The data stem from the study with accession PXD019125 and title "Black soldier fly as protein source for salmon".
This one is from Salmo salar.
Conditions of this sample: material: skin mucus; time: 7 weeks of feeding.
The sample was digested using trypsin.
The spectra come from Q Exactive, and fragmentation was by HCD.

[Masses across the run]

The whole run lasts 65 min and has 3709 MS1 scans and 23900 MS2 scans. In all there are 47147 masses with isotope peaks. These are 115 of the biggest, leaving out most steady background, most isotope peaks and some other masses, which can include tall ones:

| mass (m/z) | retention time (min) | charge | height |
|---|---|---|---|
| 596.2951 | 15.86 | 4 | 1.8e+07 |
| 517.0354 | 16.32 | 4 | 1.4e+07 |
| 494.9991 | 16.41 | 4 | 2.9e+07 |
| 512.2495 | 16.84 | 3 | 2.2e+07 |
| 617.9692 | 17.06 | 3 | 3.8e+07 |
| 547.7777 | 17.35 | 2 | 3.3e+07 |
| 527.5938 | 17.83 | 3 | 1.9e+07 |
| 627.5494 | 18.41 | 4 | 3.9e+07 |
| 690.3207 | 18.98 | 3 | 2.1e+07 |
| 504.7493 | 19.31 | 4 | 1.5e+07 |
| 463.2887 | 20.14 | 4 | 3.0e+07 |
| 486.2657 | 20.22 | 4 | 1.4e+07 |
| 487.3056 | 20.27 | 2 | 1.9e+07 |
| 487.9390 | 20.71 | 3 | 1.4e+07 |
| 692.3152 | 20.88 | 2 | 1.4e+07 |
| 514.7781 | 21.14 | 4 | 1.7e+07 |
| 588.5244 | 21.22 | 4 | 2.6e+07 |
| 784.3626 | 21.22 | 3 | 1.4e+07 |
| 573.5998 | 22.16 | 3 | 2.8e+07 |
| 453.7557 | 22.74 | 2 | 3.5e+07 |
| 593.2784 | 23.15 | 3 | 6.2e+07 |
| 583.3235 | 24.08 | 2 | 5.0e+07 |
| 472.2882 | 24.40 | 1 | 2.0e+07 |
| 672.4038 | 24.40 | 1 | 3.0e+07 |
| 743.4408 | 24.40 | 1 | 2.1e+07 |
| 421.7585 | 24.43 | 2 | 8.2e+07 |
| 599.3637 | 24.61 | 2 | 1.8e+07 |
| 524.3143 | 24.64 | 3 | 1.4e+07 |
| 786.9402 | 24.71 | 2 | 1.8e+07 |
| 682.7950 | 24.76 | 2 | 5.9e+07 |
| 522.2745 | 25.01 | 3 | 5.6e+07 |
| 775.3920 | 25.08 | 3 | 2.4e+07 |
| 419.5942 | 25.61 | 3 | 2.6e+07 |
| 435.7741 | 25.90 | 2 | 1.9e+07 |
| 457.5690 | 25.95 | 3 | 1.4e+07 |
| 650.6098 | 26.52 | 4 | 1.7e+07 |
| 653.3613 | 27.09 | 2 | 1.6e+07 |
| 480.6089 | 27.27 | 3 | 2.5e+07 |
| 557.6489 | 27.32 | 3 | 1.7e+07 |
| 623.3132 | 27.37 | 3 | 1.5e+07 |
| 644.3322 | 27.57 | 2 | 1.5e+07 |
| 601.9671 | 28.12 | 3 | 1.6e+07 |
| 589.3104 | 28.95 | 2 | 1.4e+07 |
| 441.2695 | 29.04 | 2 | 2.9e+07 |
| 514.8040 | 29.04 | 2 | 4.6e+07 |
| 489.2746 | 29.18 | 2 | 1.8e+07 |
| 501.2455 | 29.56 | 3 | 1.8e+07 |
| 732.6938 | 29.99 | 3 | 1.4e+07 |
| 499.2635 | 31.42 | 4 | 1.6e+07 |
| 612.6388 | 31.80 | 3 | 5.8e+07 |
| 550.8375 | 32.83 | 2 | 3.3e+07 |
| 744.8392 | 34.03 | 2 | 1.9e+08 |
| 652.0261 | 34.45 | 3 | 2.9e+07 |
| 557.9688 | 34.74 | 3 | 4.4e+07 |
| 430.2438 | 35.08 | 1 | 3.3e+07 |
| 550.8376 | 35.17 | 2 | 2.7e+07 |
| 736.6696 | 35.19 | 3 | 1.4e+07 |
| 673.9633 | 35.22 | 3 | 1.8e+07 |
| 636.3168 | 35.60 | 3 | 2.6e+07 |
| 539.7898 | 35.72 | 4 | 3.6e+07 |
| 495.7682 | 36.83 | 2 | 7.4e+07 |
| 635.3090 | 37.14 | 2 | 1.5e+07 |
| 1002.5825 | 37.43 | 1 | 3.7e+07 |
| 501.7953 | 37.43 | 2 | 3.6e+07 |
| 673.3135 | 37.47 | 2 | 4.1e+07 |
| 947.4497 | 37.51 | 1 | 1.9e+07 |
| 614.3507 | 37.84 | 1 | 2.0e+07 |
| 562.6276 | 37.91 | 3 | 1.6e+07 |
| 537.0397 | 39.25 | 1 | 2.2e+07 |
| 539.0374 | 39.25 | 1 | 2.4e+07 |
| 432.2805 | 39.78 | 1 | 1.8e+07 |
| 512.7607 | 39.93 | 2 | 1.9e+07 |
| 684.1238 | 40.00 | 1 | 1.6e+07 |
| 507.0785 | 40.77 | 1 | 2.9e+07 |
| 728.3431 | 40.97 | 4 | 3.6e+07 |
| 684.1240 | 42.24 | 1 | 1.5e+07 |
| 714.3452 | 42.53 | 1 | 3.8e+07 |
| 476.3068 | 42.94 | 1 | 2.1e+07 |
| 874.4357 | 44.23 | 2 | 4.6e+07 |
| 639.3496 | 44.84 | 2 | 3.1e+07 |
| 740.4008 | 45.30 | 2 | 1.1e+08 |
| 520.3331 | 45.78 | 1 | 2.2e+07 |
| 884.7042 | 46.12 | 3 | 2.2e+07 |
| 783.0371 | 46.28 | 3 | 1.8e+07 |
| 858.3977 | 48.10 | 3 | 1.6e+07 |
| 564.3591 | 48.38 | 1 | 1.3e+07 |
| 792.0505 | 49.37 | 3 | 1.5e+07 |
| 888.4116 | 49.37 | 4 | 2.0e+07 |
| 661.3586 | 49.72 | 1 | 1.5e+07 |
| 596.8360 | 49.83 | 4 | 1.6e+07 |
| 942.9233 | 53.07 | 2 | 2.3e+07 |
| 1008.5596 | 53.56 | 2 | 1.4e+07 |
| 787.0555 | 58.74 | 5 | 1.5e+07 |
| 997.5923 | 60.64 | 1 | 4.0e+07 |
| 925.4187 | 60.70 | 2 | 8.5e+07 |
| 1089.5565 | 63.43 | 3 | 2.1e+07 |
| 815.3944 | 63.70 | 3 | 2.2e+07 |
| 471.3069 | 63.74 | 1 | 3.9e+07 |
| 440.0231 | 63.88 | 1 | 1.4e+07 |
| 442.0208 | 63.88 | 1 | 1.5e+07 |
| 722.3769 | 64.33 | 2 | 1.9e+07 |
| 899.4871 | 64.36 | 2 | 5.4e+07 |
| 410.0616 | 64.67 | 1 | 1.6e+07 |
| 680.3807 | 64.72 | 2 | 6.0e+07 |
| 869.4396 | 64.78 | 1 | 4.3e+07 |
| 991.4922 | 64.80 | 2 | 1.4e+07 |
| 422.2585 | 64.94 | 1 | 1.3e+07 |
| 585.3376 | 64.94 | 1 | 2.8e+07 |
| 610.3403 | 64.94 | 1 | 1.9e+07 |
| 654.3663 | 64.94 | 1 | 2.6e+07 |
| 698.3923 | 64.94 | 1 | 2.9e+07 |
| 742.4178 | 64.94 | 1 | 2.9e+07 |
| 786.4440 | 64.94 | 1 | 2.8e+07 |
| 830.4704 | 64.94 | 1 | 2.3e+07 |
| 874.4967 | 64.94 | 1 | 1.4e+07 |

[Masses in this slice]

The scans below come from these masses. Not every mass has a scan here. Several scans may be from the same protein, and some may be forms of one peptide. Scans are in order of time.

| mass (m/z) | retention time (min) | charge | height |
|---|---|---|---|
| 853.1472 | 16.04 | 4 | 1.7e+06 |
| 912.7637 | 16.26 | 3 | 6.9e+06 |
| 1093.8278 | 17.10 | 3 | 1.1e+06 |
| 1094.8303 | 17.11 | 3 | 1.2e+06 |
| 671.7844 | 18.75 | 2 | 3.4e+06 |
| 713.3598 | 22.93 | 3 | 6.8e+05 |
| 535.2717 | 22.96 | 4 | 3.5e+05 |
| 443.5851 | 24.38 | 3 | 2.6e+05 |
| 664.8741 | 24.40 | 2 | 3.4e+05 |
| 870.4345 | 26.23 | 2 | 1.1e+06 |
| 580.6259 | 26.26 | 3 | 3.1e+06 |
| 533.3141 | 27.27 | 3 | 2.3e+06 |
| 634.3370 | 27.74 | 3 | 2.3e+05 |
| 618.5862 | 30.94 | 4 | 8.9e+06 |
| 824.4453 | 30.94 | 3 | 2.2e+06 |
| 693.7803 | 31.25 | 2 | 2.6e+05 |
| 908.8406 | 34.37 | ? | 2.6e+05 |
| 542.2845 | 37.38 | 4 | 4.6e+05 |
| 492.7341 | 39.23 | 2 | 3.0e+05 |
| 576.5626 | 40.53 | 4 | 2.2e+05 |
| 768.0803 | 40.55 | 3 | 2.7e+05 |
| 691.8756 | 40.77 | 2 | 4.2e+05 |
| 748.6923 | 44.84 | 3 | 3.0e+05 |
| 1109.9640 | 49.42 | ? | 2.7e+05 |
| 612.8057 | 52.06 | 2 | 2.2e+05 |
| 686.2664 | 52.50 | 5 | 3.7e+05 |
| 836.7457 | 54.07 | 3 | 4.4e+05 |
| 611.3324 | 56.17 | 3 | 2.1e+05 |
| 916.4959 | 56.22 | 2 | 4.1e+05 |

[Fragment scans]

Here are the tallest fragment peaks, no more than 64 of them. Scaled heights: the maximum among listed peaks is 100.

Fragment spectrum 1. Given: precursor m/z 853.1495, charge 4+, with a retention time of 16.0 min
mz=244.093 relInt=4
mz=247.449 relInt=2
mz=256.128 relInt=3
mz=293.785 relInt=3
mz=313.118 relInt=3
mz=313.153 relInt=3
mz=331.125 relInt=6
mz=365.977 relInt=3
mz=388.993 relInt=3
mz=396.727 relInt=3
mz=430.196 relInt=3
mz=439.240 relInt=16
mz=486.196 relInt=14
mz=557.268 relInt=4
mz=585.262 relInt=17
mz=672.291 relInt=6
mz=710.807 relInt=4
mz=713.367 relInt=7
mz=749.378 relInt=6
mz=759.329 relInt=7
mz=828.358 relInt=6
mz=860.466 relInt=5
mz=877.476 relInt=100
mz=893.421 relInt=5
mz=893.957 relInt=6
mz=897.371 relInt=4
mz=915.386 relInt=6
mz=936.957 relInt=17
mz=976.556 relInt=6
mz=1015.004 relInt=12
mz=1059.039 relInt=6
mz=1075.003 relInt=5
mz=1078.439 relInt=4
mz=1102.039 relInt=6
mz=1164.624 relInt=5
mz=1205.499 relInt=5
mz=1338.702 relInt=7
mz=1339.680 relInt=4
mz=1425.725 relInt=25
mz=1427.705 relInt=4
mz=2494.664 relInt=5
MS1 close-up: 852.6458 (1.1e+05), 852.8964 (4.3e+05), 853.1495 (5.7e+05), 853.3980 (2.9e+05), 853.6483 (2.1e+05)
Sequence: SSSSHVSSSSSGQSSGVSSSSVSSSSTVPSSTTTRK with an M+2 precursor
Confidence: probable, 90%
Source protein: Keratin, type I cytoskeletal 13 isoform X2 (LOC106587764, A0A1S3PW20) (or a close relative)
Assigned peaks: 244.093 b3-H2O, 331.125 b4-H2O, 439.240 y8²⁺, 486.196 b5, 557.268 a6, 585.262 b6, 672.291 b7, 713.367 y14²⁺, 759.329 b8, 828.358 b9-H2O, 877.476 y8, 915.386 b10-H2O, 936.957 y19²⁺, 976.556 y9, 1015.004 y21²⁺, 1102.039 y23²⁺, 1164.624 y11, 1205.499 b13, 1338.702 y13, 1425.725 y14

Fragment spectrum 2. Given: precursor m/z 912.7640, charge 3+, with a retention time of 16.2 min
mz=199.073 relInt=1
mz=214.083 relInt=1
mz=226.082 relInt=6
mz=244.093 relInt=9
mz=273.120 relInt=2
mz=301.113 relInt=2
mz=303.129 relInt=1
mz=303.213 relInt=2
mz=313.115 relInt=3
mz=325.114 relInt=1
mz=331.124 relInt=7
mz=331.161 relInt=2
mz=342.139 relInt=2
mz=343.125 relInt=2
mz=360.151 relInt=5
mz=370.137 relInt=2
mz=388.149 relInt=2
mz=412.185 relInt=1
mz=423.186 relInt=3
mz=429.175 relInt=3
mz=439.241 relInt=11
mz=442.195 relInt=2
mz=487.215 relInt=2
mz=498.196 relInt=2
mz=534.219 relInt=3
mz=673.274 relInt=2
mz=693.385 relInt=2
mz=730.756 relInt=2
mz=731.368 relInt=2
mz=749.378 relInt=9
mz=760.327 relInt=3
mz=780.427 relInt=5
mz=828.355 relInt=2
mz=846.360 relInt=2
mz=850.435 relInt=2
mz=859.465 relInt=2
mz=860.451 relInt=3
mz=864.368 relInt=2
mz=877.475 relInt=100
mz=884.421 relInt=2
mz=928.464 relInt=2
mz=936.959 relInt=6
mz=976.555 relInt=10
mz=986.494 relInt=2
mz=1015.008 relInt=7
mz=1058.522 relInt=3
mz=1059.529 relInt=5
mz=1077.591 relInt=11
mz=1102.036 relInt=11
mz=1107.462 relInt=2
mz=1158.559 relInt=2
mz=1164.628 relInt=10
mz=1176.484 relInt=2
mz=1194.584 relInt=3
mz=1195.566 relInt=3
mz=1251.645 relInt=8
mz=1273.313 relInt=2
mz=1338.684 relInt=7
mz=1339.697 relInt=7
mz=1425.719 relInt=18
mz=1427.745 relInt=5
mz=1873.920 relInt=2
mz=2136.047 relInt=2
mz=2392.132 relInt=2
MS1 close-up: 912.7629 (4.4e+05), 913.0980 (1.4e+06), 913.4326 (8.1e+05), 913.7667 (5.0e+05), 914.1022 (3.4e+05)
Sequence: SSSSGQSSGVSSSSVSSSSTVPSSTTTRK
Confidence: confident, 99%
Source protein: Keratin, type I cytoskeletal 13 isoform X2 (LOC106587764, A0A1S3PW20) (or a close relative)
Assigned peaks: 244.093 b3-H2O, 273.120 internal-SGQ, 303.129 internal-QSS, 303.213 y2, 331.124 b4-H2O, 331.161 internal-SSGV, 360.151 internal-SSGQ, 388.149 b5-H2O, 439.241 y8²⁺, 534.219 b6, 693.385 y6, 780.427 y7, 846.360 b10-H2O, 859.465 y8-H2O, 860.451 y8-NH3, 864.368 b10, 877.475 y8, 936.959 y19²⁺, 976.555 y9, 986.494 y20²⁺, 1015.008 y21²⁺, 1058.522 y22²⁺, 1077.591 y10, 1102.036 y23²⁺, 1107.462 b13-H2O, 1164.628 y11, 1194.584 y25²⁺, 1251.645 y12, 1338.684 y13, 1339.697 y13 13C, 1425.719 y14

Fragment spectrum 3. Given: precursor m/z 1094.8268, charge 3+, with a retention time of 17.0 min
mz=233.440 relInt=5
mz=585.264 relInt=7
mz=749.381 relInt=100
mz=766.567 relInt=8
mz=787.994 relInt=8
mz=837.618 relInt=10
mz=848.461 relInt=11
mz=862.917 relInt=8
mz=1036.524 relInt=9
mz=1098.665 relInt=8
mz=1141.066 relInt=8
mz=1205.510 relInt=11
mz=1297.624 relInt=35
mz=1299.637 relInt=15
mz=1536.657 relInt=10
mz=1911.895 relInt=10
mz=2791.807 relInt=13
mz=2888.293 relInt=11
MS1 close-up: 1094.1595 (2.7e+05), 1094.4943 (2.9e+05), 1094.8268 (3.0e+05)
Sequence: SSSSHVSSSSSGQSSGVSSSSVSSSSTVPSSTTTR with an M+3 precursor
Confidence: possible, 55%
Source protein: Keratin, type I cytoskeletal 13 isoform X2 (LOC106587764, A0A1S3PW20) (or a close relative), if the peptide is right
Assigned peaks: 585.264 b6, 749.381 y7, 848.461 y8, 1036.524 y10, 1205.510 b13, 1297.624 y13

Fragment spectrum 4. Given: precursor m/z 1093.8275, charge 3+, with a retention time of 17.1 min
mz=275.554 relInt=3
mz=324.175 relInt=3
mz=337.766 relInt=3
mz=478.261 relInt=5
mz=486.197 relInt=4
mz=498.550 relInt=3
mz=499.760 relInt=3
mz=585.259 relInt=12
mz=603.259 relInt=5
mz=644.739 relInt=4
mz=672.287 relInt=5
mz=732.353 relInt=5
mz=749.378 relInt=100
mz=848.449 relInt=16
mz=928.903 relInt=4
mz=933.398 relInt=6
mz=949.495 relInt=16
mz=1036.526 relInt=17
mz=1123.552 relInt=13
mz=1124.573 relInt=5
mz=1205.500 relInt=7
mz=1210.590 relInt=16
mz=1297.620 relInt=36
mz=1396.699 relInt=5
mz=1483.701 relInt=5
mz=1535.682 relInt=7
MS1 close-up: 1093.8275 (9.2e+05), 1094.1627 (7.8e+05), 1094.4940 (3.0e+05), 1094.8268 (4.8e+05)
Sequence: SSSSHVSSSSSGQSSGVSSSSVSSSSTVPSSTTTR
Confidence: probable, 90%
Source protein: Keratin, type I cytoskeletal 13 isoform X2 (LOC106587764, A0A1S3PW20) (or a close relative)
Assigned peaks: 478.261 y4, 486.197 b5, 585.259 b6, 603.259 b13²⁺, 672.287 b7, 732.353 y7-NH3, 749.378 y7, 848.449 y8, 933.398 b10, 949.495 y9, 1036.526 y10, 1123.552 y11, 1205.500 b13, 1210.590 y12, 1297.620 y13, 1396.699 y14, 1483.701 y15, 1535.682 b17

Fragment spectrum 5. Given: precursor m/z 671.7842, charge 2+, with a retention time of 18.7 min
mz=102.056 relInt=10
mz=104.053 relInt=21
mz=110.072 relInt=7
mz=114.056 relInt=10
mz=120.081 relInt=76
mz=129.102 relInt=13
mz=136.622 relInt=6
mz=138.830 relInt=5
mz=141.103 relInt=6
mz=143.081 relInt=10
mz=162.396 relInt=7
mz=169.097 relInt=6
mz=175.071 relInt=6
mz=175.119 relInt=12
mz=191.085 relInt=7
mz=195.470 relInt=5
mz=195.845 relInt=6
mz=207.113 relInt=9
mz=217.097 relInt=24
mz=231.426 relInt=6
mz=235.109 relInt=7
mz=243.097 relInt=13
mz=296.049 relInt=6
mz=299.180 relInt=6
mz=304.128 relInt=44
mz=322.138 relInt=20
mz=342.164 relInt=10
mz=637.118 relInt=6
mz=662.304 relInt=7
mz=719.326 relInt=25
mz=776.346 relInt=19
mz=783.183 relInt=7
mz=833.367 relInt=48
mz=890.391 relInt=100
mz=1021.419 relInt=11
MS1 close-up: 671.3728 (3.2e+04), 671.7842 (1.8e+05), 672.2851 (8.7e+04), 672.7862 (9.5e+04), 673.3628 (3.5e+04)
Sequence: FSSMGGGGGGGGGAMR
Confidence: confident, 99%
Source protein: Keratin, type I cytoskeletal 13 isoform X2 (LOC106587764, A0A1S3PW20) (or a close relative)
Assigned peaks: 104.053 Imm-M, 120.081 Imm-F, 175.071 internal-SS, 175.119 y1, 207.113 a2, 217.097 b2-H2O, 235.109 b2, 304.128 b3-H2O, 322.138 b3, 662.304 y8, 719.326 y9, 776.346 y10, 833.367 y11, 890.391 y12, 1021.419 y13

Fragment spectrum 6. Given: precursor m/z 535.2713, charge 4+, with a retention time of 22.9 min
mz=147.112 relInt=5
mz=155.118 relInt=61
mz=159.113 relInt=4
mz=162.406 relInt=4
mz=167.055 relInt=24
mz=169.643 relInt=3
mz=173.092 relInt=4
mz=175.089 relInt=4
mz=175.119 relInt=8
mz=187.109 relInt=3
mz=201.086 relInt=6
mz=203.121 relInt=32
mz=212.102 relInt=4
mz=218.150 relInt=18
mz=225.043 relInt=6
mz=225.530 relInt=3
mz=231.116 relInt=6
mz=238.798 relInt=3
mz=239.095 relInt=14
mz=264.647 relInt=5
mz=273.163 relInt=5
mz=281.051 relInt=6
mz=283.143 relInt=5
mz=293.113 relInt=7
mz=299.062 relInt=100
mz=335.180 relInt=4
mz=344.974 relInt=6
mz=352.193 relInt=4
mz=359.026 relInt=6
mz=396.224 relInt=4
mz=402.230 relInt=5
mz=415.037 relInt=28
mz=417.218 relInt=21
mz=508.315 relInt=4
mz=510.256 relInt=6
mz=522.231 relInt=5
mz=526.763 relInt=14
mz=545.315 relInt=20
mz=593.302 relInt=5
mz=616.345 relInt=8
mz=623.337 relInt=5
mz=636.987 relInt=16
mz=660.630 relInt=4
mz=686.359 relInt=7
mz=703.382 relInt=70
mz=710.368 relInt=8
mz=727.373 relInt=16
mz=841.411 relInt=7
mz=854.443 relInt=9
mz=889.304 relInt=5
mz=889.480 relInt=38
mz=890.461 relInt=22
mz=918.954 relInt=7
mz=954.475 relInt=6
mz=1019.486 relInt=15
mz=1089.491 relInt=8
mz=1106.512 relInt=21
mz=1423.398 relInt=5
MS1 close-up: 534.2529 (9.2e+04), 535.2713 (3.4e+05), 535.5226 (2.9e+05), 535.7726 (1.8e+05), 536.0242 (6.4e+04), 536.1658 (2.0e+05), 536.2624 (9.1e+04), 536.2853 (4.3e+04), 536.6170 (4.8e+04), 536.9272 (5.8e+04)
Sequence: VMAEIREQYESVSAKNQR
Confidence: confident, 99%
Source protein: Keratin, type I cytoskeletal 13 isoform X2 (LOC106587764, A0A1S3PW20) (or a close relative)
Assigned peaks: 175.119 y1, 203.121 a2, 231.116 b2, 264.647 y4-NH3²⁺, 273.163 y4²⁺, 352.193 y6²⁺, 417.218 y3, 545.315 y4, 616.345 y5, 686.359 y6-NH3, 703.382 y6, 854.443 y14²⁺, 889.480 y8, 918.954 y15²⁺, 954.475 y16²⁺

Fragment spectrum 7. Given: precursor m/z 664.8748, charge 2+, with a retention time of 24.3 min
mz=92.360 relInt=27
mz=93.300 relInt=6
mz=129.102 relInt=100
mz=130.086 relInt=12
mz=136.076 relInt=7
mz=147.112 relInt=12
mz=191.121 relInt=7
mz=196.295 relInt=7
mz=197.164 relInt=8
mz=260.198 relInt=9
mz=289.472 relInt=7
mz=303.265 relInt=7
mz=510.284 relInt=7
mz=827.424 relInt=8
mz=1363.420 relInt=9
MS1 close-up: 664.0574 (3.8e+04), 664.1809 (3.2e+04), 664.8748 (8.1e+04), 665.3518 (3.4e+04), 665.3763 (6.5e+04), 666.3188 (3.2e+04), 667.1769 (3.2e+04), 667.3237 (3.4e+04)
Sequence: KLEAANAELELK
Confidence: probable, 90%
Source protein: Keratin, type I cytoskeletal 13 isoform X2 (LOC106587764, A0A1S3PW20) (or a close relative)
Assigned peaks: 129.102 y1-H2O, 130.086 y1-NH3, 147.112 y1, 260.198 y2, 827.424 b8

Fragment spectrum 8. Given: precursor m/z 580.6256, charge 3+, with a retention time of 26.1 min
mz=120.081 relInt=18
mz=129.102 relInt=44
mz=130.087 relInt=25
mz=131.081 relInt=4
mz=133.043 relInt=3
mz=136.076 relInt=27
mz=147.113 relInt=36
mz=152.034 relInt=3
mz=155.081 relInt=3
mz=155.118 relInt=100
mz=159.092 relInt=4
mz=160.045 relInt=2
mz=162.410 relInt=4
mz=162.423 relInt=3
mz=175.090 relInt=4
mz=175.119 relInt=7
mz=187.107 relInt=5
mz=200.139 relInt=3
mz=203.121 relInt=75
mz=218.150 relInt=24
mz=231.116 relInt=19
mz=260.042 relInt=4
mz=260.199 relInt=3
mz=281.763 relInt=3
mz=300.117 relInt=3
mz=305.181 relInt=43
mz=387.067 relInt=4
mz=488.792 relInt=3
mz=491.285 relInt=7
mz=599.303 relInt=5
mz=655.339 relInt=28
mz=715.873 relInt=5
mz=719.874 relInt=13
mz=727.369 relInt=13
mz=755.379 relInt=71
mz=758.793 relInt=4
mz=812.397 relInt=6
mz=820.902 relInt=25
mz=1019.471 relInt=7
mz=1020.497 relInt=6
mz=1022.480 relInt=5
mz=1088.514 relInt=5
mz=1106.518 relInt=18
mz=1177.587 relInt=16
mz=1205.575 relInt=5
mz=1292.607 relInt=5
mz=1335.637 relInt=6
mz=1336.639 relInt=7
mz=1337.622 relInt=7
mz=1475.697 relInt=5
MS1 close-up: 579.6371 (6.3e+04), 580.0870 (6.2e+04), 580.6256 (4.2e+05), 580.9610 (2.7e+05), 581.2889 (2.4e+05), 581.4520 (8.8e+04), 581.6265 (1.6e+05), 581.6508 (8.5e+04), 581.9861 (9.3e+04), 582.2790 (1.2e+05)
Compared with scan 6, the neutral mass is about 398.20 Da lighter. Recurring here: that scan's b2. Shifted by that mass, divided by the ion's charge: that scan's y4 to 147.113 (y1 here), y5 to 218.150 (y2 here), y6 to 305.181 (y3 here), y8 to 491.285 (y5 here), y14²⁺ to 655.339 (y11²⁺ here).
Sequence: VMAEIREQYESVSAK
Confidence: confident, 99%
Source protein: Keratin, type I cytoskeletal 13 isoform X2 (LOC106587764, A0A1S3PW20) (or a close relative)
Assigned peaks: 129.102 y1-H2O, 130.087 y1-NH3, 136.076 Imm-Y, 147.113 y1, 187.107 internal-SV, 200.139 y2-H2O, 203.121 a2, 218.150 y2, 231.116 b2, 305.181 y3, 491.285 y5, 655.339 y11²⁺, 719.874 y12²⁺, 755.379 y13²⁺, 812.397 b7-NH3, 820.902 y14²⁺, 1022.480 y9-H2O, 1336.639 b11

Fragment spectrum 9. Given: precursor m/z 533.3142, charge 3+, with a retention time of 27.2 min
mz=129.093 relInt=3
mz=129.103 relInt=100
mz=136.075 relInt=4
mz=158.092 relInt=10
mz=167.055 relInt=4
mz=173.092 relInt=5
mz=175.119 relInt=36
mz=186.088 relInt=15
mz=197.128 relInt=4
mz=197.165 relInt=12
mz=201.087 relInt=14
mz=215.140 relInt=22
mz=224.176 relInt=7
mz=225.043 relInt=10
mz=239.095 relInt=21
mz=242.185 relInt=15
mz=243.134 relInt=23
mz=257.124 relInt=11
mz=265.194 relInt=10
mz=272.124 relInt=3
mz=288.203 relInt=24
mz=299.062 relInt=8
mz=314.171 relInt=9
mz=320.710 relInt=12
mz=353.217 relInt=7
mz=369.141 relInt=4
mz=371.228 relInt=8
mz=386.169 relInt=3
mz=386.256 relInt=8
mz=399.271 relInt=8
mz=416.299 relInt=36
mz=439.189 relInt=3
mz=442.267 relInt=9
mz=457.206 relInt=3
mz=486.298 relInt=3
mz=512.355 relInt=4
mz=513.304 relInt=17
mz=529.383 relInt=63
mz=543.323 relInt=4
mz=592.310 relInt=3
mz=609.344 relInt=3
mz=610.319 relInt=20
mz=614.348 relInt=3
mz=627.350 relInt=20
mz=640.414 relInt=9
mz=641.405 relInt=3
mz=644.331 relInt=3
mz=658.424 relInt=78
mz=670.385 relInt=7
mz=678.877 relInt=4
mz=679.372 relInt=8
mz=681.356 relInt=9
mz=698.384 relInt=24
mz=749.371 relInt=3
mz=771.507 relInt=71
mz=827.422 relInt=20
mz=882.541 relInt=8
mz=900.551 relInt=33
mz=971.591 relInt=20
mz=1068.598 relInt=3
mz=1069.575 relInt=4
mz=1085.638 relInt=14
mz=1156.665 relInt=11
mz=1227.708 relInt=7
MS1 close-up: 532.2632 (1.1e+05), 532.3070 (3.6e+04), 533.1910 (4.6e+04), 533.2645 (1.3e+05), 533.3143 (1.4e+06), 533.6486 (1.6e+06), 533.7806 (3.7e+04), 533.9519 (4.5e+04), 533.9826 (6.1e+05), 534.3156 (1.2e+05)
Compared with scan 7, the neutral mass is about 269.19 Da heavier. The peaks in common include scan 7's b8. Moved by the same mass: scan 7's y1 to 416.299 (y3 here), y2 to 529.383 (y4 here).
Sequence: KLEAANAELELKIR
Confidence: confident, 99%
Source protein: Keratin, type I cytoskeletal 13 isoform X2 (LOC106587764, A0A1S3PW20) (or a close relative)
Assigned peaks: 158.092 y1-NH3, 173.092 internal-EA-CO, 175.119 y1, 186.088 internal-AN, 201.087 internal-EA, 215.140 internal-LE-CO, 224.176 b2-H2O, 242.185 b2, 243.134 internal-LE, 257.124 internal-AAN, 265.194 y4²⁺, 272.124 internal-EAA, 288.203 y2, 314.171 b6²⁺, 320.710 y5-H2O²⁺, 353.217 b3-H2O, 371.228 b3, 386.169 internal-EAAN, 386.256 y6²⁺, 399.271 y3-NH3, 416.299 y3, 442.267 b4, 486.298 y8²⁺, 512.355 y4-NH3, 513.304 b5, 529.383 y4, 543.323 y9²⁺, 609.344 b6-H2O, 610.319 b6-NH3, 614.348 y11²⁺, 627.350 b6, 640.414 y5-H2O, 641.405 y5-NH3, 658.424 y5, 670.385 a7, 678.877 y12²⁺, 681.356 b7-NH3, 698.384 b7, 771.507 y6, 827.422 b8, 882.541 y7-H2O, 900.551 y7, 971.591 y8, 1068.598 y9-NH3, 1085.638 y9, 1156.665 y10, 1227.708 y11

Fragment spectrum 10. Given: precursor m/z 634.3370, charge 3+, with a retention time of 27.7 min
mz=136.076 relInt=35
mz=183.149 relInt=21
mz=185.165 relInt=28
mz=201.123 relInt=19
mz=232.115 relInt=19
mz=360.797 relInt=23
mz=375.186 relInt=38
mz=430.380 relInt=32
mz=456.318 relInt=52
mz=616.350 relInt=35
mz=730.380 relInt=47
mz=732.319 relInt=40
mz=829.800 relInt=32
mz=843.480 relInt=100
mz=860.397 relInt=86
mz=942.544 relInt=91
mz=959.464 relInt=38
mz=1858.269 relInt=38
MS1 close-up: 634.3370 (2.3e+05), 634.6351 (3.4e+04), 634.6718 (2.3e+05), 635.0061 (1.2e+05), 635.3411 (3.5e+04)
Sequence: KMQTDQQVVINC(cam)PIVK
Confidence: probable, 90%
Source protein: Vasodilator-stimulated phosphoprotein isoform X1 (vaspb, A0ABM3DLW7)
Assigned peaks: 456.318 y4, 616.350 y5, 843.480 y7, 860.397 b7, 942.544 y8, 959.464 b8

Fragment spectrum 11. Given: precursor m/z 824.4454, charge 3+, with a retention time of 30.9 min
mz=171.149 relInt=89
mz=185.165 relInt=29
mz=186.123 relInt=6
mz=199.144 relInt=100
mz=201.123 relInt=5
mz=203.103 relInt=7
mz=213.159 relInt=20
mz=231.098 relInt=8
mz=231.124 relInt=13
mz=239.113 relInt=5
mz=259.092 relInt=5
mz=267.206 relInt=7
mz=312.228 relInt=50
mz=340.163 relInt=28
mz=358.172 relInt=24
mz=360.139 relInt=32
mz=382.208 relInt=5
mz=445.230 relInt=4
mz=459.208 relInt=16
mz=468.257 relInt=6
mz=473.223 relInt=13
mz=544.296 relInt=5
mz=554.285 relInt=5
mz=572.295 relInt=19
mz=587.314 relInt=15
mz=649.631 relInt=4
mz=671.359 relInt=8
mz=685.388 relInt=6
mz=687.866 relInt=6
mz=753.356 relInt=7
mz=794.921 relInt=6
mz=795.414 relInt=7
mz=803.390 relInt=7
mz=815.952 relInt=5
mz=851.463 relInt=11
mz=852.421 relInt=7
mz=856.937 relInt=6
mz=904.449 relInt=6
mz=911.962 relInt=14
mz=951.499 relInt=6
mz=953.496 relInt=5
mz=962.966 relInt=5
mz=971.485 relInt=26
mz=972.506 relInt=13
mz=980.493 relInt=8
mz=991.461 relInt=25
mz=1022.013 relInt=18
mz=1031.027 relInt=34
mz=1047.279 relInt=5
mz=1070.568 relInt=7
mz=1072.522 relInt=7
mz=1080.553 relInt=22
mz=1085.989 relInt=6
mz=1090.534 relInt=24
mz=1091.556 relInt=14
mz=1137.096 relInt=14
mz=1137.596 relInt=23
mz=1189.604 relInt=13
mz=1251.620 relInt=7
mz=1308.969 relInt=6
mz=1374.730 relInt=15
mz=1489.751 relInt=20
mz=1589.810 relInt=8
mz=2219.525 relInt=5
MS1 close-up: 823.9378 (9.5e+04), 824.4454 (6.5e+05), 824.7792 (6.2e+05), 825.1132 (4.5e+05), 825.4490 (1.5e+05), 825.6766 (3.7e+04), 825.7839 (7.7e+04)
Sequence: VVIVTEEIVDGKVVSTSETKHTT
Confidence: confident, 99%
Source protein: Keratin, type I cytoskeletal 13 isoform X2 (LOC106587764, A0A1S3PW20) (or a close relative)
Assigned peaks: 171.149 a2, 185.165 internal-VI-CO, 186.123 internal-GK, 199.144 b2, 201.123 internal-VT, 203.103 y2-H2O, 213.159 internal-VI, 231.098 internal-TE, 239.113 internal-HT, 259.092 internal-EE, 312.228 b3, 340.163 y3-H2O, 358.172 y3, 360.139 internal-TEE, 459.208 internal-VTEE, 468.257 y4-H2O, 473.223 internal-TEEI, 587.314 y5, 687.866 y13²⁺, 794.921 y15²⁺, 803.390 y7, 851.463 y16²⁺, 904.449 y8, 971.485 y18-H2O²⁺, 980.493 y18²⁺, 991.461 y9, 1022.013 y19-H2O²⁺, 1031.027 y19²⁺, 1072.522 y10-H2O, 1080.553 y20²⁺, 1090.534 y10, 1137.096 y21²⁺, 1137.596 y21²⁺ 13C, 1189.604 y11, 1374.730 y13, 1489.751 y14

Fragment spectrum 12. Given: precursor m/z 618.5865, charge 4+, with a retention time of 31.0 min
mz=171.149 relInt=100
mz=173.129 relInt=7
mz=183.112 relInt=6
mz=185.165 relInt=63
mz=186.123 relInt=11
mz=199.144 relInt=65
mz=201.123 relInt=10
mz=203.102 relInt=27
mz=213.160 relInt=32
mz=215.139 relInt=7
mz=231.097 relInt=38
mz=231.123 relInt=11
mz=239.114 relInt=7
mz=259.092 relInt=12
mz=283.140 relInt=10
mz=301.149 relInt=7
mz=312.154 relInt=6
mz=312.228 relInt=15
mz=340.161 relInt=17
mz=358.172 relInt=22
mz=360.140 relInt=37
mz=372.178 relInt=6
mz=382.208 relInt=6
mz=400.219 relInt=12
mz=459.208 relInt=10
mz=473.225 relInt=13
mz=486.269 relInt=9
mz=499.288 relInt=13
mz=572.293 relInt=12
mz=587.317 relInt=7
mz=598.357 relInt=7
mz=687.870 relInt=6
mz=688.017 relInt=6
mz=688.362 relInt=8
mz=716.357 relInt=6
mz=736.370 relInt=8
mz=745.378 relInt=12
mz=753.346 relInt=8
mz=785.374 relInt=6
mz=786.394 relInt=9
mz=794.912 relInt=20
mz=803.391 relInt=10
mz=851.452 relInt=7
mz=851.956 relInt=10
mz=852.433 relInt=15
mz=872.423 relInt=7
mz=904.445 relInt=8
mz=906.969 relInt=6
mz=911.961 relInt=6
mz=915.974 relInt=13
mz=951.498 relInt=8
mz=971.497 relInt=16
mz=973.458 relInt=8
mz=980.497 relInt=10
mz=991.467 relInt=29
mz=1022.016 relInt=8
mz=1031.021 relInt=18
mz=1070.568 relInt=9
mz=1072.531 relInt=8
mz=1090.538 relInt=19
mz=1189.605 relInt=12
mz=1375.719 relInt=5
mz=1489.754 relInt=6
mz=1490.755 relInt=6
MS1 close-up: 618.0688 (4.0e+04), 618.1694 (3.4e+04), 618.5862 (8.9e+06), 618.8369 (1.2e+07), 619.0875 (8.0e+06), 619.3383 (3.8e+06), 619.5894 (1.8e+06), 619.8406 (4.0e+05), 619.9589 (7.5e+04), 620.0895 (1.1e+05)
The same neutral mass as scan 11, in a different charge state and at about the same time. The peaks in common include that scan's y10, y11, y13²⁺, y14, y15²⁺, y16²⁺, y18²⁺ and y19²⁺.
Sequence: VVIVTEEIVDGKVVSTSETKHTT
Confidence: confident, 99%
Source protein: Keratin, type I cytoskeletal 13 isoform X2 (LOC106587764, A0A1S3PW20) (or a close relative)
Assigned peaks: 171.149 a2, 173.129 internal-VT-CO, 183.112 internal-VT-H2O, 185.165 internal-VI-CO, 186.123 internal-GK, 199.144 b2, 201.123 internal-VT, 203.102 y2-H2O, 213.160 internal-VI, 231.097 internal-TE, 239.114 internal-HT, 259.092 internal-EE, 301.149 internal-DGK, 312.228 b3, 340.161 y3-H2O, 358.172 y3, 360.140 internal-TEE, 372.178 internal-EEI, 400.219 internal-VDGK, 459.208 internal-VTEE, 473.225 internal-TEEI, 486.269 y4, 587.317 y5, 687.870 y13²⁺, 716.357 y6, 736.370 y14-H2O²⁺, 745.378 y14²⁺, 785.374 y7-H2O, 786.394 y15-NH3²⁺, 794.912 y15²⁺, 803.391 y7, 851.452 y16²⁺, 851.956 y16²⁺ 13C, 904.445 y8, 906.969 y17-H2O²⁺, 915.974 y17²⁺, 971.497 y18-H2O²⁺, 973.458 y9-H2O, 980.497 y18²⁺, 991.467 y9, 1022.016 y19-H2O²⁺, 1031.021 y19²⁺, 1072.531 y10-H2O, 1090.538 y10, 1189.605 y11, 1489.754 y14, 1490.755 y14 13C

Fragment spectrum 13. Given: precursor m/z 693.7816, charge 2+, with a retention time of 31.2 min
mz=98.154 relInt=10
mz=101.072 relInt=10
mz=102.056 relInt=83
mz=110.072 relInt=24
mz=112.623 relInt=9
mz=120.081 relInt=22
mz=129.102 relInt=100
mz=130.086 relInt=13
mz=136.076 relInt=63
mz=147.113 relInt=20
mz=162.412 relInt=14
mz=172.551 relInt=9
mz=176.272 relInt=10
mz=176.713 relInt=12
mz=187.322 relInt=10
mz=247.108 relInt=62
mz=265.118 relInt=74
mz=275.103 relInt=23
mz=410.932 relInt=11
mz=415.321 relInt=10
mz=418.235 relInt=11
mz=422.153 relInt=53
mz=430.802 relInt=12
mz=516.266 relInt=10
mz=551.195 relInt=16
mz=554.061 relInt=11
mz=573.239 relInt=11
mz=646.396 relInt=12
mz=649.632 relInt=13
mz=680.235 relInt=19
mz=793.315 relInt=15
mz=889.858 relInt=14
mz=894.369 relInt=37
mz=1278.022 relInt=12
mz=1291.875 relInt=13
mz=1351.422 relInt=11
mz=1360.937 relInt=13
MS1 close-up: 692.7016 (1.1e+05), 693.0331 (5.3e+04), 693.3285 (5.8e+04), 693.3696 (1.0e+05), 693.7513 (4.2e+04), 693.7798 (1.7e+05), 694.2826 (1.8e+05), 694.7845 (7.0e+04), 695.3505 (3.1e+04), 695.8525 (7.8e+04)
Sequence: unassigned

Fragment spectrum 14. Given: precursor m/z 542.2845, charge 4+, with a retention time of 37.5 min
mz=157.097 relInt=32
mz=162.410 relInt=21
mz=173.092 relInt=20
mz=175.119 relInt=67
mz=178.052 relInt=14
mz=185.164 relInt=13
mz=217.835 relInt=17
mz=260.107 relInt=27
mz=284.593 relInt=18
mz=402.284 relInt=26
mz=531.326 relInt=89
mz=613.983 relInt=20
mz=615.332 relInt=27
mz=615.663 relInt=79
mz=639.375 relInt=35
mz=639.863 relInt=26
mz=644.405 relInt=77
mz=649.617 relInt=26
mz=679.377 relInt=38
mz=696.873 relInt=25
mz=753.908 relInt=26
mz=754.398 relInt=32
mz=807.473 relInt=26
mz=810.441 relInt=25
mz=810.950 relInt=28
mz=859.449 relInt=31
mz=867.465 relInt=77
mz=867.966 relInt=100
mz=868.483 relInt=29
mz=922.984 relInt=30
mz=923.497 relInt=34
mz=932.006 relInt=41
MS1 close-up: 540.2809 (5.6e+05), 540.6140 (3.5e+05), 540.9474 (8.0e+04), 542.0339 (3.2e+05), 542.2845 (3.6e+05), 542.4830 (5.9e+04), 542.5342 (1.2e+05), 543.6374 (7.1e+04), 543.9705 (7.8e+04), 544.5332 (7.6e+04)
Sequence: ATMQNLNDRLSNYLEKVR with an M+1 precursor
Confidence: confident, 98%
Source protein: Keratin, type I cytoskeletal 13 isoform X2 (LOC106587764, A0A1S3PW20) (or a close relative)
Assigned peaks: 173.092 b2, 175.119 y1, 260.107 internal-MQ, 402.284 y3, 531.326 y4, 639.375 y10²⁺, 644.405 y5, 696.873 y11²⁺, 753.908 y12²⁺, 807.473 y6, 810.441 y13²⁺, 810.950 y13²⁺ 13C, 867.465 y14²⁺, 867.966 y14²⁺ 13C, 922.984 y15-NH3²⁺

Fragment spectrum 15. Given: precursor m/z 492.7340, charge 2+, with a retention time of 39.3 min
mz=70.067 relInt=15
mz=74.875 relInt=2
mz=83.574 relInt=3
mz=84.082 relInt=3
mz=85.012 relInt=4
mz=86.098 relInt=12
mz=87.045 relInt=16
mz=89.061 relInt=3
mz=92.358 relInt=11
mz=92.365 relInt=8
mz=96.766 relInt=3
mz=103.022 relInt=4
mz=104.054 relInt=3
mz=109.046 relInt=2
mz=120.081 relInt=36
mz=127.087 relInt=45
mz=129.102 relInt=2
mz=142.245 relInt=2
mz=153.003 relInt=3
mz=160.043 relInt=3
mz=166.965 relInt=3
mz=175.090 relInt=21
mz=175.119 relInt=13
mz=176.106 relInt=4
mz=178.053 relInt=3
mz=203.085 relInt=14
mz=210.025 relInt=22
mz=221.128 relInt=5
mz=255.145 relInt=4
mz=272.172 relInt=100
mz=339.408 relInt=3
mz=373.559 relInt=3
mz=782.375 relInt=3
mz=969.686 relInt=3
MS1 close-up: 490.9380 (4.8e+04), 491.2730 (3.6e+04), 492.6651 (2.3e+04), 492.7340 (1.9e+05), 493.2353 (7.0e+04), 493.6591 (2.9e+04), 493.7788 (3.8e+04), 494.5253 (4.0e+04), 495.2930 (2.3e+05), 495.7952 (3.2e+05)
Sequence: AMFTFDPR
Confidence: likely, 80%
Source protein: Osteoclast-stimulating factor 1 (LOC106580073, A0A1S3NL75), if the peptide is right
Assigned peaks: 70.067 Imm-P, 104.054 Imm-M, 120.081 Imm-F, 175.090 a2, 175.119 y1, 203.085 b2, 255.145 y2-NH3, 272.172 y2, 782.375 y6

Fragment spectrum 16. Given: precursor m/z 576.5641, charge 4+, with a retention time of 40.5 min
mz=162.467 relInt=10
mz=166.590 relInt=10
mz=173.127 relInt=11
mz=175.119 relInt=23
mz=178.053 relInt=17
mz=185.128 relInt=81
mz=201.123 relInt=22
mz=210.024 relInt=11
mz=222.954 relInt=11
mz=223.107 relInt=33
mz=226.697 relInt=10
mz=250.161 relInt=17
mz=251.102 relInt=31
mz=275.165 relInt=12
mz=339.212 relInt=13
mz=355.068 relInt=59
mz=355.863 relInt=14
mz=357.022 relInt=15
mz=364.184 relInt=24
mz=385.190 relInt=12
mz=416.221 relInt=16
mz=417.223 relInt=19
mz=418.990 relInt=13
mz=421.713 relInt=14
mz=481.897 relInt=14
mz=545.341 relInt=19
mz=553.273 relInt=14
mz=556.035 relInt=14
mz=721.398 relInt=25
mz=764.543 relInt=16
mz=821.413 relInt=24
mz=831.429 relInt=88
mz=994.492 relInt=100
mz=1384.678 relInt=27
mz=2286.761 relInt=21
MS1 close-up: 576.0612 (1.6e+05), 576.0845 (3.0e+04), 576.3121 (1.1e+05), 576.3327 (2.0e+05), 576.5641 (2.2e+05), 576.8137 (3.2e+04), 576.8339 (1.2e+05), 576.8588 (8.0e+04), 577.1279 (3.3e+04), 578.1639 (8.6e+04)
Sequence: AILSYIAGKYNLYGNDLKER with an M+2 precursor
Confidence: probable, 85%
Source protein: Glutathione S-transferase (LOC106612563, A0A1S3SY85)
Assigned peaks: 173.127 internal-LS-CO, 175.119 y1, 185.128 b2, 201.123 internal-LS, 223.107 internal-SY-CO, 251.102 internal-SY, 364.184 internal-LSY, 416.221 y7²⁺, 545.341 y4, 831.429 y7, 994.492 y8, 1384.678 y11

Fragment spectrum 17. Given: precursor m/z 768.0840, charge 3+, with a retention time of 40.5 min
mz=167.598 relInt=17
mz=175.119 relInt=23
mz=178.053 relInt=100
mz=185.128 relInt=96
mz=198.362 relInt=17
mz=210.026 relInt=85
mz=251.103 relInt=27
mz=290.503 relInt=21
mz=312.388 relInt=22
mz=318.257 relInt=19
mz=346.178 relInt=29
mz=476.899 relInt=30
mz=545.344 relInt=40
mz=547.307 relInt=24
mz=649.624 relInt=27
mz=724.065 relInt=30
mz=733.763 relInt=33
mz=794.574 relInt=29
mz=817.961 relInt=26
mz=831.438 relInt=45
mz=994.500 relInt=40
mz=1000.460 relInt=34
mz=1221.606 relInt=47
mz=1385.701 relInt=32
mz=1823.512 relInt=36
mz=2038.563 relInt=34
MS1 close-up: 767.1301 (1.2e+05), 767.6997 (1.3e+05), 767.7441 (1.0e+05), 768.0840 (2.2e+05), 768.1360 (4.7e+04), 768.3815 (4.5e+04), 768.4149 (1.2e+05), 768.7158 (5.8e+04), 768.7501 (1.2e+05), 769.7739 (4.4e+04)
Sequence: AILSYIAGKYNLYGNDLKER with an M+1 precursor
Confidence: probable, 90%
Source protein: Glutathione S-transferase (LOC106612563, A0A1S3SY85)
Assigned peaks: 175.119 y1, 185.128 b2, 545.344 y4, 831.438 y7, 994.500 y8, 1221.606 y10

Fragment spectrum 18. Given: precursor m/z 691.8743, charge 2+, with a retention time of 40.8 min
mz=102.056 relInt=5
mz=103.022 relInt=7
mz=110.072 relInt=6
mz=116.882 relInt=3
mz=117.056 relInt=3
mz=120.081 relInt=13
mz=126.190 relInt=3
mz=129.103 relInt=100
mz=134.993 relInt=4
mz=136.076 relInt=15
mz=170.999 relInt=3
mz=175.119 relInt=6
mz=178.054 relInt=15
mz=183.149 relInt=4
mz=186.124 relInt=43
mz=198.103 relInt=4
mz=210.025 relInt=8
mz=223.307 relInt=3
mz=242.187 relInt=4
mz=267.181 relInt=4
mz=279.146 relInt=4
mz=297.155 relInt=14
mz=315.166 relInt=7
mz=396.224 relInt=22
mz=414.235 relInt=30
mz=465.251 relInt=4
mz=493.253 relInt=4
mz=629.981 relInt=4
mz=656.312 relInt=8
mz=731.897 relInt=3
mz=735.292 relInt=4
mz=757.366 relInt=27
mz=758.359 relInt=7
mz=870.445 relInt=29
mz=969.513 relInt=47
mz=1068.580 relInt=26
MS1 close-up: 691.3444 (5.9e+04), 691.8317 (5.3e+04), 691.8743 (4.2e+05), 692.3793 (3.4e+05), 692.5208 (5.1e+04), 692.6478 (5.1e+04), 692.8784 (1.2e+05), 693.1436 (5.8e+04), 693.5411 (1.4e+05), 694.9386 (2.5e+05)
Sequence: (ac)-SGKVVLTYFNGR
Confidence: confident, 99%
Source protein: Glutathione S-transferase (LOC106612563, A0A1S3SY85)
Assigned peaks: 102.056 a1, 120.081 Imm-F, 136.076 Imm-Y, 175.119 y1, 186.124 internal-GK, 297.155 b3-H2O, 315.166 b3, 396.224 b4-H2O, 414.235 b4, 493.253 y4, 656.312 y5, 757.366 y6, 870.445 y7, 969.513 y8, 1068.580 y9

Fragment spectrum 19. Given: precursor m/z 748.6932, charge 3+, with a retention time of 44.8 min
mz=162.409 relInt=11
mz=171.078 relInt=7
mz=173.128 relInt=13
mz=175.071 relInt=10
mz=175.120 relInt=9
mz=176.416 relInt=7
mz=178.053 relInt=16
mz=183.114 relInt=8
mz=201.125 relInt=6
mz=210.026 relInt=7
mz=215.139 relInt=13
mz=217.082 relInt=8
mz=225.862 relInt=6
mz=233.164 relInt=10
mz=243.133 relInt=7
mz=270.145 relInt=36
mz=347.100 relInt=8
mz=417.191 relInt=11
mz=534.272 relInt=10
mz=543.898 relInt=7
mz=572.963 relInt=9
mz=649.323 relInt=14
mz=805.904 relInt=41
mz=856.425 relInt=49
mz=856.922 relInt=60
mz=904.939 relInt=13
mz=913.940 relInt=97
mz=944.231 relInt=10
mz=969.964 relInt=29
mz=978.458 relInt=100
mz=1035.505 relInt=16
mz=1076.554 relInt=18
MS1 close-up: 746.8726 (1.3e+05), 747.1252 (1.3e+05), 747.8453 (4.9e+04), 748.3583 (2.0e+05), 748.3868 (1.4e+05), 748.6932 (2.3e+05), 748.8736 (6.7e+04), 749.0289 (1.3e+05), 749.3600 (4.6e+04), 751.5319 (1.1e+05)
Sequence: SSLEDTLAETEGRYSMQLGR with an M+1 precursor
Confidence: probable, 90%
Source protein: Keratin, type I cytoskeletal 13 isoform X2 (LOC106587764, A0A1S3PW20) (or a close relative)
Assigned peaks: 173.128 internal-SL-CO, 175.071 b2, 175.120 y1, 183.114 internal-SL-H2O, 201.125 internal-SL, 215.139 internal-TL, 217.082 internal-DT, 243.133 internal-LE, 270.145 b3-H2O, 417.191 b4, 534.272 y9²⁺, 649.323 y11²⁺, 805.904 y14²⁺, 856.425 y15²⁺, 856.922 y15²⁺ 13C, 904.939 y16-H2O²⁺, 913.940 y16²⁺, 969.964 y17-NH3²⁺, 978.458 y17²⁺

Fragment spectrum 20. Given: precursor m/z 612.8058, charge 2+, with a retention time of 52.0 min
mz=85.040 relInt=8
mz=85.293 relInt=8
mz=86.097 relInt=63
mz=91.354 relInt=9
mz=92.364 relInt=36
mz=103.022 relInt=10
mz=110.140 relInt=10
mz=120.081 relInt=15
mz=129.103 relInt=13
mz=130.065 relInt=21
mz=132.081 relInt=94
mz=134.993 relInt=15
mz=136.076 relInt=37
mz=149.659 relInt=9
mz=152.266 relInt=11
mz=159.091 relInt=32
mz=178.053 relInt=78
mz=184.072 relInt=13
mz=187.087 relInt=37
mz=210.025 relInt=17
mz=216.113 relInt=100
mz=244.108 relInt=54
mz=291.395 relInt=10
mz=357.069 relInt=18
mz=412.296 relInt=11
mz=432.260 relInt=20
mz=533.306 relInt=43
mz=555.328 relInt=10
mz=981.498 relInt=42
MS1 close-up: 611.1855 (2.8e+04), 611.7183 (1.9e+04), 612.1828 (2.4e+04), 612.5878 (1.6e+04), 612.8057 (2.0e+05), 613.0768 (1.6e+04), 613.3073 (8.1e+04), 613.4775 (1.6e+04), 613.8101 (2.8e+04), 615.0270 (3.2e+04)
Sequence: GWGDYITWVK
Confidence: likely, 70%
Source protein: Anterior gradient protein 3 homolog (AGR3, B5XF60), if the peptide is right
Assigned peaks: 86.097 Imm-L/I, 129.103 y1-H2O, 136.076 Imm-Y, 159.091 Imm-W, 216.113 a2, 244.108 b2, 432.260 y3, 533.306 y4, 981.498 y8

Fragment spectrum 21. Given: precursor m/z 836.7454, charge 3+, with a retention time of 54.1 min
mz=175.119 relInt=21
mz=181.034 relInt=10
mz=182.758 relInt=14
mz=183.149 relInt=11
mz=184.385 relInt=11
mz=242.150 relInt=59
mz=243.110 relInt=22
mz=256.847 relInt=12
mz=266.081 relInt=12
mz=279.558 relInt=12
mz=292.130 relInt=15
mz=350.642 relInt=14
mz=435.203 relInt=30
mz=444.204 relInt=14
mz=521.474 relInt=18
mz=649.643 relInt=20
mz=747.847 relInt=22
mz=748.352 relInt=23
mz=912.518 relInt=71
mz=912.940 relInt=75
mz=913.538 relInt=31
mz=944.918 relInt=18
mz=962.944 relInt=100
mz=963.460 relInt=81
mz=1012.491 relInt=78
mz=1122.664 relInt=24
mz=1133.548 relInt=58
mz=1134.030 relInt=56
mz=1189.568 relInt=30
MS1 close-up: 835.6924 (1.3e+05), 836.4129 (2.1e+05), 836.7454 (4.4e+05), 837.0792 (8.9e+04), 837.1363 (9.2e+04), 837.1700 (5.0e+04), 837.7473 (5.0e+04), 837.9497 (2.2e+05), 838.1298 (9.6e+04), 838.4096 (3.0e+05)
Sequence: LQNQVTSLEEQLMSLRSDMER with an M+1 precursor
Confidence: probable, 90%
Source protein: Keratin, type I cytoskeletal 13 isoform X2 (LOC106587764, A0A1S3PW20) (or a close relative)
Assigned peaks: 175.119 y1, 242.150 b2, 435.203 y3, 747.847 y12²⁺, 748.352 y12²⁺ 13C, 1012.491 y17²⁺, 1133.548 y19²⁺

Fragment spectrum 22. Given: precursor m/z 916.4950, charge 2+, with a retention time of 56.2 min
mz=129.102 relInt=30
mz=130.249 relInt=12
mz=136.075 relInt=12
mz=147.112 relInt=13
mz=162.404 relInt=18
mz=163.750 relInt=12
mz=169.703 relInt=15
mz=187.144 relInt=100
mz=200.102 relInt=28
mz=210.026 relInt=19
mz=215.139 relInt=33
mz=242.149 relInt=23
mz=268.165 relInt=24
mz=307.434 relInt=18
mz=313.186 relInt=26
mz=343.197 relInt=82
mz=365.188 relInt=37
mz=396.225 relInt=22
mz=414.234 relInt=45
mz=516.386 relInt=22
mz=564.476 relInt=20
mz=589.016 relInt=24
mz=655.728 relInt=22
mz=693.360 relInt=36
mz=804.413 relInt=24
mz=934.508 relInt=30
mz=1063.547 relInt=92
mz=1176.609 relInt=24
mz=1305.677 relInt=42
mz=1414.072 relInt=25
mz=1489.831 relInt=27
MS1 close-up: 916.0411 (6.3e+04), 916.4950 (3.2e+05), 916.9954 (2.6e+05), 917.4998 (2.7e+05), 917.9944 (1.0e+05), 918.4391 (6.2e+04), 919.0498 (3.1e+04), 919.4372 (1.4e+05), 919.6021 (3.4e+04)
Sequence: TLQALEIELQSQLSMK
Confidence: confident, 98%
Source protein: Keratin, type I cytoskeletal 13 isoform X2 (LOC106587764, A0A1S3PW20) (or a close relative)
Assigned peaks: 129.102 y1-H2O, 147.112 y1, 187.144 a2, 200.102 internal-QA, 215.139 b2, 242.149 internal-LQ, 313.186 internal-LQA, 343.197 b3, 365.188 y3, 396.225 b4-H2O, 414.234 b4, 693.360 y6, 934.508 y8, 1063.547 y9, 1305.677 y11

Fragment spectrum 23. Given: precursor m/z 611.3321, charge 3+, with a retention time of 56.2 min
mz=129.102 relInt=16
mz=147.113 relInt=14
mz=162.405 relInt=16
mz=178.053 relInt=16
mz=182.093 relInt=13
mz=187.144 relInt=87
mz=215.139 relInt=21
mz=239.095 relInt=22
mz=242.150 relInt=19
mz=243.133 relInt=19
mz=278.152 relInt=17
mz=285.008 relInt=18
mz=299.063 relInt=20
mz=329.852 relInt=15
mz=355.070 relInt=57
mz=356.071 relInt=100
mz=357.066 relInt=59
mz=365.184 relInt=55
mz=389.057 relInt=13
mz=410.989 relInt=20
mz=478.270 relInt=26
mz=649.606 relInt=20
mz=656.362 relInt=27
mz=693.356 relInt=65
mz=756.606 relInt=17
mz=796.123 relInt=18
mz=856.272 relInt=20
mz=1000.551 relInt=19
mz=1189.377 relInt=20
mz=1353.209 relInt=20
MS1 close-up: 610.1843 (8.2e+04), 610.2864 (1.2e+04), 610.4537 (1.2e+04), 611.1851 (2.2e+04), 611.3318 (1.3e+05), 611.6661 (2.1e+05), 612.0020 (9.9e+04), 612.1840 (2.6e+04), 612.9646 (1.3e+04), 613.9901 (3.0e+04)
The same neutral mass as scan 22, in a different charge state and at about the same time. Shared peaks include scan 22's b2, y1, y3 and y6.
Sequence: TLQALEIELQSQLSMK
Confidence: probable, 90%
Source protein: Keratin, type I cytoskeletal 13 isoform X2 (LOC106587764, A0A1S3PW20) (or a close relative)
Assigned peaks: 129.102 y1-H2O, 147.113 y1, 187.144 a2, 215.139 b2, 278.152 y2, 365.184 y3, 478.270 y4, 656.362 b6, 693.356 y6

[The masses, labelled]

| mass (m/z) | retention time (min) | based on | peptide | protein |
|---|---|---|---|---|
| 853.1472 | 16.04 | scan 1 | SSSSHVSSSSSGQSSGVSSSSVSSSSTVPSSTTTRK with an M+2 precursor | Keratin, type I cytoskeletal 13 isoform X2 (A0A1S3PW20) (or a close relative) |
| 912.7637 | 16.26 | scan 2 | SSSSGQSSGVSSSSVSSSSTVPSSTTTRK | Keratin, type I cytoskeletal 13 isoform X2 (A0A1S3PW20) (or a close relative) |
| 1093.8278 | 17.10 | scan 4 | SSSSHVSSSSSGQSSGVSSSSVSSSSTVPSSTTTR | Keratin, type I cytoskeletal 13 isoform X2 (A0A1S3PW20) (or a close relative) |
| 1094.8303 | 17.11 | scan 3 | SSSSHVSSSSSGQSSGVSSSSVSSSSTVPSSTTTR with an M+3 precursor (uncertain) | Keratin, type I cytoskeletal 13 isoform X2 (A0A1S3PW20) (or a close relative), if the peptide is right |
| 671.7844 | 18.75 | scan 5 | FSSMGGGGGGGGGAMR | Keratin, type I cytoskeletal 13 isoform X2 (A0A1S3PW20) (or a close relative) |
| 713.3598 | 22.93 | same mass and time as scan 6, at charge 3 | VMAEIREQYESVSAKNQR | Keratin, type I cytoskeletal 13 isoform X2 (A0A1S3PW20) (or a close relative) |
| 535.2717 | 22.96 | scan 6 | VMAEIREQYESVSAKNQR | Keratin, type I cytoskeletal 13 isoform X2 (A0A1S3PW20) (or a close relative) |
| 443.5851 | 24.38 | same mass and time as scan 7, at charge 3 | KLEAANAELELK | Keratin, type I cytoskeletal 13 isoform X2 (A0A1S3PW20) (or a close relative) |
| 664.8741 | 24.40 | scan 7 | KLEAANAELELK | Keratin, type I cytoskeletal 13 isoform X2 (A0A1S3PW20) (or a close relative) |
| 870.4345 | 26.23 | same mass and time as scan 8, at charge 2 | VMAEIREQYESVSAK | Keratin, type I cytoskeletal 13 isoform X2 (A0A1S3PW20) (or a close relative) |
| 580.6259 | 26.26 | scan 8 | VMAEIREQYESVSAK | Keratin, type I cytoskeletal 13 isoform X2 (A0A1S3PW20) (or a close relative) |
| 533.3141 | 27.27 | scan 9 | KLEAANAELELKIR | Keratin, type I cytoskeletal 13 isoform X2 (A0A1S3PW20) (or a close relative) |
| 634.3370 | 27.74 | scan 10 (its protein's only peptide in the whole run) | KMQTDQQVVINC(cam)PIVK | vaspb (rests on one peptide) |
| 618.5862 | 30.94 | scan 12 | VVIVTEEIVDGKVVSTSETKHTT | Keratin, type I cytoskeletal 13 isoform X2 (A0A1S3PW20) (or a close relative) |
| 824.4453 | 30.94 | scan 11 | VVIVTEEIVDGKVVSTSETKHTT | Keratin, type I cytoskeletal 13 isoform X2 (A0A1S3PW20) (or a close relative) |
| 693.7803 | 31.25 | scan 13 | unassigned | - |
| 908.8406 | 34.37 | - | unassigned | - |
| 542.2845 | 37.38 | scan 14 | ATMQNLNDRLSNYLEKVR with an M+1 precursor | Keratin, type I cytoskeletal 13 isoform X2 (A0A1S3PW20) (or a close relative) |
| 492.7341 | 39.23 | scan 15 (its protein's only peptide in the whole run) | AMFTFDPR (uncertain) | Osteoclast-stimulating factor 1 (A0A1S3NL75), if the peptide is right (rests on one peptide) |
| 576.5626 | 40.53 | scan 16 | AILSYIAGKYNLYGNDLKER with an M+2 precursor | Glutathione S-transferase (A0A1S3SY85) |
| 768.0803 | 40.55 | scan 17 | AILSYIAGKYNLYGNDLKER with an M+1 precursor | Glutathione S-transferase (A0A1S3SY85) |
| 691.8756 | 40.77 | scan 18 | (ac)-SGKVVLTYFNGR | Glutathione S-transferase (A0A1S3SY85) |
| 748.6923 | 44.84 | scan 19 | SSLEDTLAETEGRYSMQLGR with an M+1 precursor | Keratin, type I cytoskeletal 13 isoform X2 (A0A1S3PW20) (or a close relative) |
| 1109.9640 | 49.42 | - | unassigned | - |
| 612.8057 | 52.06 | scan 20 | GWGDYITWVK (uncertain) | AGR3, if the peptide is right |
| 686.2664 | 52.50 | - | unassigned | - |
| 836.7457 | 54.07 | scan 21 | LQNQVTSLEEQLMSLRSDMER with an M+1 precursor | Keratin, type I cytoskeletal 13 isoform X2 (A0A1S3PW20) (or a close relative) |
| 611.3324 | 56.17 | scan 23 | TLQALEIELQSQLSMK | Keratin, type I cytoskeletal 13 isoform X2 (A0A1S3PW20) (or a close relative) |
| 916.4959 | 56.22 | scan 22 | TLQALEIELQSQLSMK | Keratin, type I cytoskeletal 13 isoform X2 (A0A1S3PW20) (or a close relative) |

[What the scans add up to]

- Scans 1, 2, 4, 5, 6, 7, 8, 9, 11, 12, 14, 19, 21, 22 and 23: 13 peptides of Keratin, type I cytoskeletal 13 isoform X2 (LOC106587764, A0A1S3PW20). These scans cover residues 37-52, 107-138, 273-290, 327-383 and 427-485 of its 485 residues. Scan 3 may belong here too.
- Scans 16, 17 and 18: 2 peptides of Glutathione S-transferase (LOC106612563, A0A1S3SY85). These scans cover residues 2-13 and 70-89 of its 222 residues.